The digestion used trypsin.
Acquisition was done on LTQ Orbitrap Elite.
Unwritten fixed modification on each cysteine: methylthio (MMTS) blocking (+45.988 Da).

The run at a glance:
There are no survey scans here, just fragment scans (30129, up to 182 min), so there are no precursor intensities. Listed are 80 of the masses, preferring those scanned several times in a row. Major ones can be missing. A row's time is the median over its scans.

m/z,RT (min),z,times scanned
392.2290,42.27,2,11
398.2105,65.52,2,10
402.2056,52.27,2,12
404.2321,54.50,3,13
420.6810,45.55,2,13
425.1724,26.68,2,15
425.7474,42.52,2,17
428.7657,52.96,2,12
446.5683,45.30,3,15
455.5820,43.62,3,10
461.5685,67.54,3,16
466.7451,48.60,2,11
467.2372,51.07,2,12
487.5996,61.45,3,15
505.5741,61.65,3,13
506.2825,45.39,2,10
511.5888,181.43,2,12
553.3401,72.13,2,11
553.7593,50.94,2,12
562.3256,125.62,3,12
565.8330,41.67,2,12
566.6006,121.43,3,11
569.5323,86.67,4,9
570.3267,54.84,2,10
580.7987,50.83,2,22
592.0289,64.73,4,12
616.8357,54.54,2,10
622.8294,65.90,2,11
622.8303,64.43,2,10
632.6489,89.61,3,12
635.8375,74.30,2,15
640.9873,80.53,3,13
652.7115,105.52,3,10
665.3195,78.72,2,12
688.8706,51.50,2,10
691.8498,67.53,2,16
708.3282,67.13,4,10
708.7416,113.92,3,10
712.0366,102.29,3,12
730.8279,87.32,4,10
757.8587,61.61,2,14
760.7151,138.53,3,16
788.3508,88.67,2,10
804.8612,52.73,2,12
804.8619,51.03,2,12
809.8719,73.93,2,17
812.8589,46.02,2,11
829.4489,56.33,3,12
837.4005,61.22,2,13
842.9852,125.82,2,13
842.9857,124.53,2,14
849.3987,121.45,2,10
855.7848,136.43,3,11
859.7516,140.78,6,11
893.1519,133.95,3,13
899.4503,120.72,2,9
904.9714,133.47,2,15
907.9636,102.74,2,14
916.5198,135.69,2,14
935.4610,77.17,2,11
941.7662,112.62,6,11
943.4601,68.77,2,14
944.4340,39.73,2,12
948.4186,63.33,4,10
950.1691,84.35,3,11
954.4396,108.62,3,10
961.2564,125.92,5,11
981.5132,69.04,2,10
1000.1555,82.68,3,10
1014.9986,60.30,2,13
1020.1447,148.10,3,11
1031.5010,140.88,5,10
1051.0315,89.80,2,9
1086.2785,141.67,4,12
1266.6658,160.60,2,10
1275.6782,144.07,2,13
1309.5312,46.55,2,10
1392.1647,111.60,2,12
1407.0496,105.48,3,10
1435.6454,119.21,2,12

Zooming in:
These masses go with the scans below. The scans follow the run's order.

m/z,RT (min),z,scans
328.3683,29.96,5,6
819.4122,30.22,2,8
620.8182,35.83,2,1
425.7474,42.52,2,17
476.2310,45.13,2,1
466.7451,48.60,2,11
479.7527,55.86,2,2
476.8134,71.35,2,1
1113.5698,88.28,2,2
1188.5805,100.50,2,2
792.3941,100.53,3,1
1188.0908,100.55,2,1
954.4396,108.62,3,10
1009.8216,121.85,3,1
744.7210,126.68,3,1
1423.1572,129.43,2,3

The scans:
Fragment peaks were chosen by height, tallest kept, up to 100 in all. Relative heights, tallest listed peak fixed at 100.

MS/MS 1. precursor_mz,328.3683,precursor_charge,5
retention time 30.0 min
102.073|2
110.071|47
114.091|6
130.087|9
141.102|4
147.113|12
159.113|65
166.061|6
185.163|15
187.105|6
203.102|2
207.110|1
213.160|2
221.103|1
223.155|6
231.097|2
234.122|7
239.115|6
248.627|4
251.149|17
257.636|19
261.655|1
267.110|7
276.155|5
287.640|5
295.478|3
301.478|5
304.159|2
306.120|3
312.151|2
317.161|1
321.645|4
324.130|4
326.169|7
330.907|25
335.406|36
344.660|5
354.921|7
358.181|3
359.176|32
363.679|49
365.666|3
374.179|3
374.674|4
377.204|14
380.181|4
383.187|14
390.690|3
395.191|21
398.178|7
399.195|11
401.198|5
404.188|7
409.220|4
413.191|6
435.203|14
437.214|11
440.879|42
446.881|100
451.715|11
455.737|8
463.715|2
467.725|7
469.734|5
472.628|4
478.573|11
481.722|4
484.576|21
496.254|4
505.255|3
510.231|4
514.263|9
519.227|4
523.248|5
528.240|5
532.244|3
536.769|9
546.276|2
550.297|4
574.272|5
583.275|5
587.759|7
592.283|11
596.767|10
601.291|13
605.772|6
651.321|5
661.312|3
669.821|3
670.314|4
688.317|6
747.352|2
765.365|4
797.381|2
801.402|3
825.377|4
Candidate sequences:
* SVLHEGLHNHHTEK (very high, 99%)
Fragment annotation:
110.071  H immonium
130.087  y(1)-17
147.113  y(1)
159.113  a(2)
187.105  b(2)
203.102  internal TE-28
213.160  internal VL
221.103  internal HT-18
223.155  internal LH-28
231.097  internal TE
239.115  internal HT
248.627  y(4)-18(2+)
251.149  internal LH
257.636  y(4)(2+)
267.110  internal HE
276.155  y(2)
301.478  y(7)(3+)
306.120  internal HEG-18
317.161  y(5)-18(2+)
324.130  internal HEG
326.169  y(5)(2+)
358.181  y(9)(3+)
374.179  y(6)-18(2+)
374.674  y(6)-17(2+)
377.204  y(3)
383.187  y(6)(2+)
401.198  y(10)(3+)
437.214  internal LHEG
446.881  y(11)(3+)
451.715  y(7)(2+)
484.576  y(12)(3+)
496.254  y(4)-18
514.263  y(4)
536.769  y(9)(2+)
592.283  y(10)-18(2+)
601.291  y(10)(2+)
651.321  y(5)
661.312  y(11)-17(2+)
669.821  y(11)(2+)
747.352  y(6)-18
765.365  y(6)

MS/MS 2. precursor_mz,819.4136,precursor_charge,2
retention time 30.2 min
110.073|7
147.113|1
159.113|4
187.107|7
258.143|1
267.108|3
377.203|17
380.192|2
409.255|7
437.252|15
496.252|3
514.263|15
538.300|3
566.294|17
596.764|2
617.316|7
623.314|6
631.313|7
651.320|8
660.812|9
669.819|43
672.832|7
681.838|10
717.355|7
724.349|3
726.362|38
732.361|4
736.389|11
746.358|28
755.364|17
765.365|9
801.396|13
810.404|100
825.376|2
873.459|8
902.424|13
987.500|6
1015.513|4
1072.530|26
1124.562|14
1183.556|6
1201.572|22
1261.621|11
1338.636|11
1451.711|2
Same neutral mass as scan 1, in a different charge state and at about the same time. The peaks in common include scan 1's b(2), y(1), y(3), y(4), y(5), y(6) and y(11)(2+).
Candidate sequences:
* SVLHEGLHNHHTEK (very high, 99%)
Fragment annotation:
110.073  H immonium
147.113  y(1)
159.113  a(2)
187.107  b(2)
258.143  y(2)-18
267.108  internal HE
377.203  y(3)
380.192  internal LHE
409.255  a(4)
437.252  b(4)
496.252  y(4)-18
514.263  y(4)
538.300  a(5)
566.294  b(5)
623.314  b(6)
631.313  b(11)(2+)
651.320  y(5)
660.812  y(11)-18(2+)
669.819  y(11)(2+)
672.832  b(12)-18(2+)
681.838  b(12)(2+)
717.355  y(12)-18(2+)
726.362  y(12)(2+)
746.358  b(13)(2+)
765.365  y(6)
810.404  parent-18(2+)
873.459  b(8)
902.424  y(7)
987.500  b(9)
1015.513  y(8)
1072.530  y(9)
1124.562  b(10)
1183.556  y(10)-18
1201.572  y(10)
1261.621  b(11)
1338.636  y(11)
1451.711  y(12)

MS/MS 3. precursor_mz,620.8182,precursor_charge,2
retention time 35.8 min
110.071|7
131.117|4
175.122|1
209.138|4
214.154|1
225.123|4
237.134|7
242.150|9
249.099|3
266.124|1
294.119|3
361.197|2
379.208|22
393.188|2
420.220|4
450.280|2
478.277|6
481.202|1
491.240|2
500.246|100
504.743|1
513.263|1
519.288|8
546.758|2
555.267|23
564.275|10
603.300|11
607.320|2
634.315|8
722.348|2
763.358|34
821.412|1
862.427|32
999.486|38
Candidate sequences:
* IQHVEDVASSR (very high, 99%)
Fragment annotation:
110.071  H immonium
209.138  internal HV-28
214.154  a(2)
225.123  b(2)-17
237.134  internal HV
242.150  b(2)
266.124  internal QH
361.197  b(3)-18
379.208  b(3)
420.220  y(4)
450.280  a(4)
478.277  b(4)
481.202  internal HVED
491.240  y(9)-18(2+)
500.246  y(9)(2+)
519.288  y(5)
555.267  y(10)-18(2+)
564.275  y(10)(2+)
607.320  b(5)
634.315  y(6)
722.348  b(6)
763.358  y(7)
821.412  b(7)
862.427  y(8)
999.486  y(9)

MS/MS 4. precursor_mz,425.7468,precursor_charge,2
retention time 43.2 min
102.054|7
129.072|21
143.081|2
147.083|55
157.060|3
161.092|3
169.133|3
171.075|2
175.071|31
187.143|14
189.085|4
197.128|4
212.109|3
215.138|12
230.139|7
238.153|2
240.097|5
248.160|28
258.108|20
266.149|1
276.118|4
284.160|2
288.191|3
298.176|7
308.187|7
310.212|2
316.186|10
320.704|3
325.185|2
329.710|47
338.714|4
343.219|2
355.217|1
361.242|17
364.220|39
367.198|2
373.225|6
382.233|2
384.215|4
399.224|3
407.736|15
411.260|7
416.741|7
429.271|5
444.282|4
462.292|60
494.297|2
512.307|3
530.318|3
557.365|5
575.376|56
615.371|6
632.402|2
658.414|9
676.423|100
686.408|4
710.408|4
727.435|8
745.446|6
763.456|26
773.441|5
Candidate sequences:
* SSTLTLTK (very high, 99%)
Fragment annotation:
157.060  b(2)-18
161.092  internal ST-28
171.075  internal ST-18
175.071  b(2)
187.143  internal TL-28
189.085  internal ST
197.128  internal TL-18
215.138  internal TL
248.160  y(2)
258.108  b(3)-18
276.118  b(3)
288.191  y(5)(2+)
298.176  internal TLT-18
316.186  internal TLT
329.710  y(6)-18(2+)
338.714  y(6)(2+)
361.242  y(3)
373.225  y(7)-18(2+)
382.233  y(7)(2+)
416.741  parent-18(2+)
429.271  internal TLTL
444.282  y(4)-18
462.292  y(4)
557.365  y(5)-18
575.376  y(5)
658.414  y(6)-18
676.423  y(6)
745.446  y(7)-18
763.456  y(7)

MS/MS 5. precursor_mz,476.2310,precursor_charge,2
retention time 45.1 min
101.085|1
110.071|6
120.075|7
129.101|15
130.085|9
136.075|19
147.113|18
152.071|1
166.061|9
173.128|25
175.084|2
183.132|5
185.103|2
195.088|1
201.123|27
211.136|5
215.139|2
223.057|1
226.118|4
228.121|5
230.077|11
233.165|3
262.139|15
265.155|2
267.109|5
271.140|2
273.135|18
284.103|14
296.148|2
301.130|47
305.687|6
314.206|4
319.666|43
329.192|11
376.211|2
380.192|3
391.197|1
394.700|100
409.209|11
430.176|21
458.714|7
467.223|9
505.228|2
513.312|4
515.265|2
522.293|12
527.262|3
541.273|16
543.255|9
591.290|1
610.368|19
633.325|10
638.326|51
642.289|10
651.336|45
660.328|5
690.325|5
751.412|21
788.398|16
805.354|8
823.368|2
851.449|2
Candidate sequences:
* YHELFDK (very high, 99%)
Fragment annotation:
110.071  H immonium
129.101  y(1)-18
130.085  y(1)-17
136.075  Y immonium
147.113  y(1)
262.139  y(2)
267.109  internal HE
273.135  a(2)
301.130  b(2)
380.192  internal HEL
391.197  y(3)-18
394.700  y(6)(2+)
409.209  y(3)
430.176  b(3)
467.223  parent-18(2+)
505.228  internal ELFD
515.265  a(4)
522.293  y(4)
527.262  internal HELF
543.255  b(4)
633.325  y(5)-18
651.336  y(5)
690.325  b(5)
788.398  y(6)
805.354  b(6)

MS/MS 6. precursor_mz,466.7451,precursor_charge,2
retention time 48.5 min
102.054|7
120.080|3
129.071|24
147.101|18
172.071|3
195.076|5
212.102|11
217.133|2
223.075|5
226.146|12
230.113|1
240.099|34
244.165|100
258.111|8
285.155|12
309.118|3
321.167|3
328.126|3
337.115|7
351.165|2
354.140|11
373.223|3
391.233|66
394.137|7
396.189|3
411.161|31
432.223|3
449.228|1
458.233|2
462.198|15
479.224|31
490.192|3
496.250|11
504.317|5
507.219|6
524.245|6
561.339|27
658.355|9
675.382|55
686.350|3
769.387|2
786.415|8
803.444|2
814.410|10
Candidate sequences:
* EQNGIFPK (very high, 99%)
Fragment annotation:
102.054  a(1)
120.080  F immonium
172.071  internal NG
230.113  a(2)
240.099  b(2)-18
244.165  y(2)
258.111  b(2)
285.155  internal NGI
354.140  b(3)-18
373.223  y(3)-18
391.233  y(3)
411.161  b(4)-18
432.223  internal NGIF
458.233  parent-17(2+)
504.317  y(4)
524.245  b(5)-18
561.339  y(5)
658.355  y(6)-17
675.382  y(6)
786.415  y(7)-17
803.444  y(7)

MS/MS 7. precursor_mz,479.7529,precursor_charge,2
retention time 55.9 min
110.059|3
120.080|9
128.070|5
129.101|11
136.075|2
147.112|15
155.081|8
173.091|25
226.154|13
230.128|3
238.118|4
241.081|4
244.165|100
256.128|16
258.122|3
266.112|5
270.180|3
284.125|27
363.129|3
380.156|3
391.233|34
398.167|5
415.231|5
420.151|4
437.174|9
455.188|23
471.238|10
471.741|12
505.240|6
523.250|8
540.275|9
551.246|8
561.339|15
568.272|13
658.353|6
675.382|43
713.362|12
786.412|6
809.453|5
Against scan 6, the neutral mass is about 26.02 Da heavier. Shared peaks include that scan's y(2), y(3), y(5) and y(6). Moved by the same mass: scan 6's b(2) to 284.125.
Candidate sequences:
* (+26)-EQNGIFPK (high, 90%)
Fragment annotation:
120.080  F immonium
128.070  a(1)
129.101  y(1)-18
147.112  y(1)
226.154  y(2)-18
244.165  y(2)
256.128  a(2)
266.112  b(2)-18
284.125  b(2)
380.156  b(3)-18
391.233  y(3)
398.167  b(3)
415.231  internal GIFP
437.174  b(4)-18
455.188  b(4)
471.238  parent-17(2+)
540.275  a(5)
551.246  b(5)-17
561.339  y(5)
568.272  b(5)
658.353  y(6)-17
675.382  y(6)
786.412  y(7)-17

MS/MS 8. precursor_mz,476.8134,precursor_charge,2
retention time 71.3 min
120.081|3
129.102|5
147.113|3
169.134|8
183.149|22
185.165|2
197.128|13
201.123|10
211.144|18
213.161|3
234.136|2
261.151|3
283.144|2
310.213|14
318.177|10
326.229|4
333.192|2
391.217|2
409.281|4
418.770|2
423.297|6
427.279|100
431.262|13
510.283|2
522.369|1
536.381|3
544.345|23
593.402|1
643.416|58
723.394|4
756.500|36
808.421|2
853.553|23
Candidate sequences:
* VPIVILGNK (very high, 99%)
Fragment annotation:
129.102  y(1)-18
147.113  y(1)
169.134  a(2)
183.149  internal PI-28
185.165  internal IV-28
197.128  b(2)
211.144  internal PI
213.161  internal IV
310.213  b(3)
318.177  y(3)
409.281  b(4)
418.770  y(8)-17(2+)
423.297  internal PIVI
427.279  y(8)(2+)
431.262  y(4)
522.369  b(5)
536.381  internal PIVIL
544.345  y(5)
593.402  internal PIVILG
643.416  y(6)
756.500  y(7)
853.553  y(8)

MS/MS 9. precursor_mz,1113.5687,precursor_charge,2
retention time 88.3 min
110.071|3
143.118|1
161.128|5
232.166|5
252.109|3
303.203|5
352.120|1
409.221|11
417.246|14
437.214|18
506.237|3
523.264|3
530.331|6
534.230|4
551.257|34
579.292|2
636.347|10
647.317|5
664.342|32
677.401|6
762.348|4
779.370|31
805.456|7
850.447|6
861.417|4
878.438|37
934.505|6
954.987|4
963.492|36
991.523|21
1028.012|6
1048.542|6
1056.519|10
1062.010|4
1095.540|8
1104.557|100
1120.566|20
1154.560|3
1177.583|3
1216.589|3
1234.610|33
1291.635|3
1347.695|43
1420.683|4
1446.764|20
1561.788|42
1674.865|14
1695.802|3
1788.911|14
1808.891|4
Candidate sequences:
* IISGTFANGKMNGEM(ox)EVLIGK with an M+1 precursor (very low, 30%)
* none of these (moderate, 70%)
Fragment annotation:
805.456  y(7)
934.505  y(8)
991.523  y(9)
1056.519  y(20)(2+)
1104.557  parent-17(2+)
1120.566  b(11)
1216.589  b(12)-18
1234.610  b(12)
1291.635  b(13)
1420.683  b(14)

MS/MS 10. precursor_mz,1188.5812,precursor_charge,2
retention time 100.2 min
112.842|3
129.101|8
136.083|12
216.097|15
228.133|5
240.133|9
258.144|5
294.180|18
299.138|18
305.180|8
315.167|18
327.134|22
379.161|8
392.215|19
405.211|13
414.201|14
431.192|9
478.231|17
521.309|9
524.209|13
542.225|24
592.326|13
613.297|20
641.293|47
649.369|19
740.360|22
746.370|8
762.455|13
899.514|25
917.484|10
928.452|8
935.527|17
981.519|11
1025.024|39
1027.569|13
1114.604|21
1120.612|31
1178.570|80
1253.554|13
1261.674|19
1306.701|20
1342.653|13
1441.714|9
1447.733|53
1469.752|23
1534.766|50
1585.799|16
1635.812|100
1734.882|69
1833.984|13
Candidate sequences:
* YYSQVVTSGEFSQHLQQVFK with an M+1 precursor (high, 90%)
Fragment annotation:
129.101  y(1)-18
216.097  internal SQ
228.133  internal QV
294.180  y(2)
299.138  a(2)
315.167  internal SQV
327.134  b(2)
379.161  internal YSQ
478.231  internal YSQV
521.309  y(4)
524.209  b(4)-18
542.225  b(4)
613.297  a(5)
641.293  b(5)
649.369  y(5)
740.360  b(6)
762.455  y(6)
899.514  y(7)
917.484  y(16)(2+)
928.452  b(8)
981.519  y(17)(2+)
1025.024  y(18)(2+)
1027.569  y(8)
1114.604  y(9)
1261.674  y(10)
1447.733  y(12)
1534.766  y(13)
1635.812  y(14)
1734.882  y(15)

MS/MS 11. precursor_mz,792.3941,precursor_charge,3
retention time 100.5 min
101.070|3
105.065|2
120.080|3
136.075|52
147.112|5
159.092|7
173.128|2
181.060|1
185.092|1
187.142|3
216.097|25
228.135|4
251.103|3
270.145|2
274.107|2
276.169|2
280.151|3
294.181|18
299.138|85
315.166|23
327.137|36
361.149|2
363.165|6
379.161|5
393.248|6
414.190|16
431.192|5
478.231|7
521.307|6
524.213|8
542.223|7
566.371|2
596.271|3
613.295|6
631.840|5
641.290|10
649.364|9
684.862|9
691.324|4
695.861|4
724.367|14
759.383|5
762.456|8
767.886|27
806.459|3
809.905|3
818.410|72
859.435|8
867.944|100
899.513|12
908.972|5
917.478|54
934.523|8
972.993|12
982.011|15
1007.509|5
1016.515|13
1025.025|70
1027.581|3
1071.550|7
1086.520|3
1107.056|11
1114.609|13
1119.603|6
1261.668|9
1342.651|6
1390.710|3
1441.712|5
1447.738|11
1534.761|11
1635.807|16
Candidate sequences:
* YYSQVVTSGEFSQHLQQVFK (very high, 99%)
Fragment annotation:
101.070  Q immonium
120.080  F immonium
136.075  Y immonium
147.112  y(1)
216.097  internal SQ
228.135  internal QV
251.103  internal YS
276.169  y(2)-18
294.181  y(2)
299.138  a(2)
315.166  internal SQV
327.137  b(2)
361.149  internal YSQ-18
363.165  internal FSQ
379.161  internal YSQ
393.248  y(3)
478.231  internal YSQV
521.307  y(4)
524.213  b(4)-18
542.223  b(4)
613.295  a(5)
641.290  b(5)
649.364  y(5)
695.861  y(11)(2+)
724.367  y(12)(2+)
759.383  y(13)-17(2+)
762.456  y(6)
767.886  y(13)(2+)
809.905  y(14)-17(2+)
818.410  y(14)(2+)
859.435  y(15)-17(2+)
867.944  y(15)(2+)
899.513  y(7)
908.972  y(16)-17(2+)
917.478  y(16)(2+)
972.993  y(17)-17(2+)
1016.515  y(18)-17(2+)
1025.025  y(18)(2+)
1027.581  y(8)
1114.609  y(9)
1261.668  y(10)
1390.710  y(11)
1447.738  y(12)
1534.761  y(13)
1635.807  y(14)

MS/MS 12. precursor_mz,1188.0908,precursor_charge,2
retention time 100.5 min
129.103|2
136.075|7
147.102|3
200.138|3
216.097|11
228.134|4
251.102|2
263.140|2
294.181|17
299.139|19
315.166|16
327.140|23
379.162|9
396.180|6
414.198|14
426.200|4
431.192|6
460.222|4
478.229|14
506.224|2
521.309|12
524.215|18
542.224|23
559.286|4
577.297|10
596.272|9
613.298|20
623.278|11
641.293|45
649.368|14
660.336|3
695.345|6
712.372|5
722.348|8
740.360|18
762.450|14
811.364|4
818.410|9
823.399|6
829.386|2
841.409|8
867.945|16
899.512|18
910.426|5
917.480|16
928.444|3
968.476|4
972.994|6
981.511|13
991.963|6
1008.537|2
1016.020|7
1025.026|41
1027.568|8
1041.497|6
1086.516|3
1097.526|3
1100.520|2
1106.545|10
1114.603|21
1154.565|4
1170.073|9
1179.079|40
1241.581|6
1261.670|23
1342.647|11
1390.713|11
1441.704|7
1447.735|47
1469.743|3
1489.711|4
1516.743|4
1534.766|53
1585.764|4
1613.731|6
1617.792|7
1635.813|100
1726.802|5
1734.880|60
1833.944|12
The same neutral mass as scan 11, in a different charge state and at about the same time. Shared peaks include that scan's y(11), y(12), y(13), y(14), y(14)(2+), y(15)(2+), y(16)(2+) and y(18)(2+).
Candidate sequences:
* YYSQVVTSGEFSQHLQQVFK (very high, 99%)
Fragment annotation:
129.103  y(1)-18
136.075  Y immonium
200.138  internal QV-28
216.097  internal SQ
228.134  internal QV
251.102  internal YS
294.181  y(2)
299.139  a(2)
315.166  internal SQV
379.162  internal YSQ
478.229  internal YSQV
521.309  y(4)
524.215  b(4)-18
542.224  b(4)
613.298  a(5)
623.278  b(5)-18
641.293  b(5)
649.368  y(5)
712.372  a(6)
722.348  b(6)-18
740.360  b(6)
762.450  y(6)
818.410  y(14)(2+)
823.399  b(7)-18
841.409  b(7)
867.945  y(15)(2+)
899.512  y(7)
910.426  b(8)-18
917.480  y(16)(2+)
928.444  b(8)
972.994  y(17)-17(2+)
981.511  y(17)(2+)
991.963  b(17)(2+)
1016.020  y(18)-18(2+)
1025.026  y(18)(2+)
1027.568  y(8)
1041.497  b(18)(2+)
1106.545  y(19)(2+)
1114.603  y(9)
1179.079  parent-18(2+)
1261.670  y(10)
1390.713  y(11)
1447.735  y(12)
1516.743  y(13)-18
1534.766  y(13)
1613.731  b(14)
1617.792  y(14)-18
1635.813  y(14)
1726.802  b(15)
1734.880  y(15)
1833.944  y(16)

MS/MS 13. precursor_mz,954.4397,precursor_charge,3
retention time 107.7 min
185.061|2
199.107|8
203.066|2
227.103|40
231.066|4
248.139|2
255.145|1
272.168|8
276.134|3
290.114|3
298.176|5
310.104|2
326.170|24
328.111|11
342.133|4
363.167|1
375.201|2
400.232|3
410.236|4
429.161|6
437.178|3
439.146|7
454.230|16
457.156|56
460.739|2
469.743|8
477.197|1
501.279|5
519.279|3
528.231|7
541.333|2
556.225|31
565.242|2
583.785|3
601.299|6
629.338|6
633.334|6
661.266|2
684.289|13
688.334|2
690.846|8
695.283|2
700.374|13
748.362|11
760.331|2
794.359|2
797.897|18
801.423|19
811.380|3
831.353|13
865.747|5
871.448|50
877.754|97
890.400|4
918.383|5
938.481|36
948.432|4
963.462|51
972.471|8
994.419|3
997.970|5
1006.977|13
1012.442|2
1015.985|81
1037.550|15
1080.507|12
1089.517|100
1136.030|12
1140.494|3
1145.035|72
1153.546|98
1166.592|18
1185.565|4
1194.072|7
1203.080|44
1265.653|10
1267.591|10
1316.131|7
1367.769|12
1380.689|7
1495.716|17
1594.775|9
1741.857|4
Candidate sequences:
* DDPEVQFSW(ox)FVDDVEVHTAQTQPR (high, 90%)
Fragment annotation:
199.107  internal PE-28
203.066  a(2)
227.103  internal PE
248.139  internal QF-28
255.145  y(2)-17
276.134  internal QF
290.114  internal SW(ox)
310.104  b(3)-18
326.170  internal PEV
328.111  b(3)
363.167  internal QFS
375.201  internal VQF
400.232  y(3)
429.161  a(4)
439.146  b(4)-18
454.230  internal PEVQ
457.156  b(4)
460.739  y(8)-18(2+)
469.743  y(8)(2+)
477.197  internal FVDD
501.279  y(4)
519.279  y(9)(2+)
528.231  a(5)
556.225  b(5)
565.242  internal QFSW(ox)
601.299  internal PEVQF
629.338  y(5)
633.334  y(11)(2+)
684.289  b(6)
688.334  internal PEVQFS
690.846  y(12)(2+)
700.374  y(6)
748.362  y(13)(2+)
797.897  y(14)(2+)
801.423  y(7)
831.353  b(7)
877.754  y(22)(3+)
918.383  b(8)
938.481  y(8)
948.432  parent-18(3+)
963.462  y(16)-18(2+)
972.471  y(16)(2+)
1006.977  y(17)-18(2+)
1015.985  y(17)(2+)
1037.550  y(9)
1080.507  y(18)-18(2+)
1089.517  y(18)(2+)
1145.035  y(19)-17(2+)
1153.546  y(19)(2+)
1166.592  y(10)
1194.072  y(20)-18(2+)
1203.080  y(20)(2+)
1265.653  y(11)
1267.591  y(21)(2+)
1316.131  y(22)(2+)
1380.689  y(12)
1495.716  y(13)
1594.775  y(14)
1741.857  y(15)

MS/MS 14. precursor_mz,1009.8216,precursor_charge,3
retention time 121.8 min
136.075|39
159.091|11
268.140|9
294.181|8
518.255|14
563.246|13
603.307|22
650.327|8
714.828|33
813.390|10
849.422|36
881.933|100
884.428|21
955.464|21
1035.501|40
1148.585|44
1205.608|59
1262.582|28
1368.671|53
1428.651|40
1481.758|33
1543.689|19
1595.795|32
Candidate sequences: unassigned

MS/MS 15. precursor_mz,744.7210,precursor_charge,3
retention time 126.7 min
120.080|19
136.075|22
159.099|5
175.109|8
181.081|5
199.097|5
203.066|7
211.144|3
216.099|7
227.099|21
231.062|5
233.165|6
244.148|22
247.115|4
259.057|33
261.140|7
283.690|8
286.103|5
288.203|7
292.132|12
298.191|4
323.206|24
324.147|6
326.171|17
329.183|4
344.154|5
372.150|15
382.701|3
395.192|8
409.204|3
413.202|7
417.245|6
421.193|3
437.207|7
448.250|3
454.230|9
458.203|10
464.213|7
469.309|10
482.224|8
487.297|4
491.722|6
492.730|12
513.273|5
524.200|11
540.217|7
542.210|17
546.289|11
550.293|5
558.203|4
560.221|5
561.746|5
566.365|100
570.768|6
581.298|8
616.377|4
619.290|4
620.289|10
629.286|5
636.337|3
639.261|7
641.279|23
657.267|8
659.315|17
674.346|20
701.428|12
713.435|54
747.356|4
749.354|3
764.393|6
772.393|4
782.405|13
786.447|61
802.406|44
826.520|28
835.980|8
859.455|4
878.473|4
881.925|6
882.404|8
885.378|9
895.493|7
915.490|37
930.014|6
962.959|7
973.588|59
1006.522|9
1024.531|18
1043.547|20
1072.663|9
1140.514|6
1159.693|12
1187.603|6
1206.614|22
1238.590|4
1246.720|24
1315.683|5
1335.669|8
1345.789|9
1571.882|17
Candidate sequences:
* QDPIISQLEYQIQQEELR with an M+2 precursor (very high, 99%)
Fragment annotation:
136.075  Y immonium
216.099  a(2)
288.203  y(2)
326.171  internal DPI
329.183  internal ISQ
417.245  y(3)
437.207  b(4)-17
454.230  b(4)
513.273  y(8)-18(2+)
546.289  y(4)
550.293  b(5)-17
636.337  b(6)-18
674.346  y(5)
764.393  b(7)-18
782.405  b(7)
802.406  y(6)
895.493  b(8)
915.490  y(7)
1006.522  b(9)-18
1024.531  b(9)
1043.547  y(8)
1187.603  b(10)
1206.614  y(9)

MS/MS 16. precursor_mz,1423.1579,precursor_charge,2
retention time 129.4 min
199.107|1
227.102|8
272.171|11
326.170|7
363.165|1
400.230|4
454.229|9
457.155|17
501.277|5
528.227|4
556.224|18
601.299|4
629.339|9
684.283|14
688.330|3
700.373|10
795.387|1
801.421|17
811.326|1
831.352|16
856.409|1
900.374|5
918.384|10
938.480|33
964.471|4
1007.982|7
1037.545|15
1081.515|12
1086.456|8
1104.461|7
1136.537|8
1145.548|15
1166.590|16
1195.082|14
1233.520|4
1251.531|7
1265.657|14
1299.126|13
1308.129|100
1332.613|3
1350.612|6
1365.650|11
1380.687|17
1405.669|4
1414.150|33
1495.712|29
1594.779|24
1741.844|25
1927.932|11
Compared with scan 13, this peptide measures about 16.00 Da lighter. Recurring here: scan 13's y(8), y(9), y(10), y(11), y(12), y(13), y(14) and y(15). Moved by the same mass, divided by the ion's charge: that scan's y(16)(2+) to 964.471, y(17)(2+) to 1007.982, y(18)(2+) to 1081.515, y(19)(2+) to 1145.548, y(20)(2+) to 1195.082.
Candidate sequences:
* DDPEVQFSWFVDDVEVHTAQTQPR (very high, 99%)
Fragment annotation:
199.107  internal PE-28
227.102  internal PE
272.171  y(2)
326.170  internal PEV
363.165  internal QFS
400.230  y(3)
454.229  internal PEVQ
457.155  b(4)
501.277  y(4)
528.227  a(5)
556.224  b(5)
601.299  internal PEVQF
629.339  y(5)
684.283  b(6)
688.330  internal PEVQFS
700.373  y(6)
801.421  y(7)
831.352  b(7)
900.374  b(8)-18
918.384  b(8)
938.480  y(8)
964.471  y(16)(2+)
1007.982  y(17)(2+)
1037.545  y(9)
1081.515  y(18)(2+)
1086.456  b(9)-18
1104.461  b(9)
1136.537  y(19)-18(2+)
1145.548  y(19)(2+)
1166.590  y(10)
1195.082  y(20)(2+)
1233.520  b(10)-18
1251.531  b(10)
1265.657  y(11)
1299.126  y(22)-18(2+)
1308.129  y(22)(2+)
1365.650  y(23)(2+)
1380.687  y(12)
1414.150  parent-18(2+)
1495.712  y(13)
1594.779  y(14)
1741.844  y(15)
1927.932  y(16)

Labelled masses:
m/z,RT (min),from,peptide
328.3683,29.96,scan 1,SVLHEGLHNHHTEK
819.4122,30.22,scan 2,SVLHEGLHNHHTEK
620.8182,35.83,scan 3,IQHVEDVASSR
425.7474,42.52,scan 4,SSTLTLTK
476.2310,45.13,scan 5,YHELFDK
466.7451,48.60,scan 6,EQNGIFPK
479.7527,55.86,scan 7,(+26)-EQNGIFPK
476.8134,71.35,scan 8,VPIVILGNK
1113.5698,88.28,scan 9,IISGTFANGKMNGEM(ox)EVLIGK with an M+1 precursor (only a guess)
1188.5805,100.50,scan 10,YYSQVVTSGEFSQHLQQVFK with an M+1 precursor
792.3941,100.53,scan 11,YYSQVVTSGEFSQHLQQVFK
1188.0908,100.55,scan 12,YYSQVVTSGEFSQHLQQVFK
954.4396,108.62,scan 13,DDPEVQFSW(ox)FVDDVEVHTAQTQPR
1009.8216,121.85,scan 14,unassigned
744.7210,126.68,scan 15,QDPIISQLEYQIQQEELR with an M+2 precursor
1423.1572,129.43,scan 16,DDPEVQFSWFVDDVEVHTAQTQPR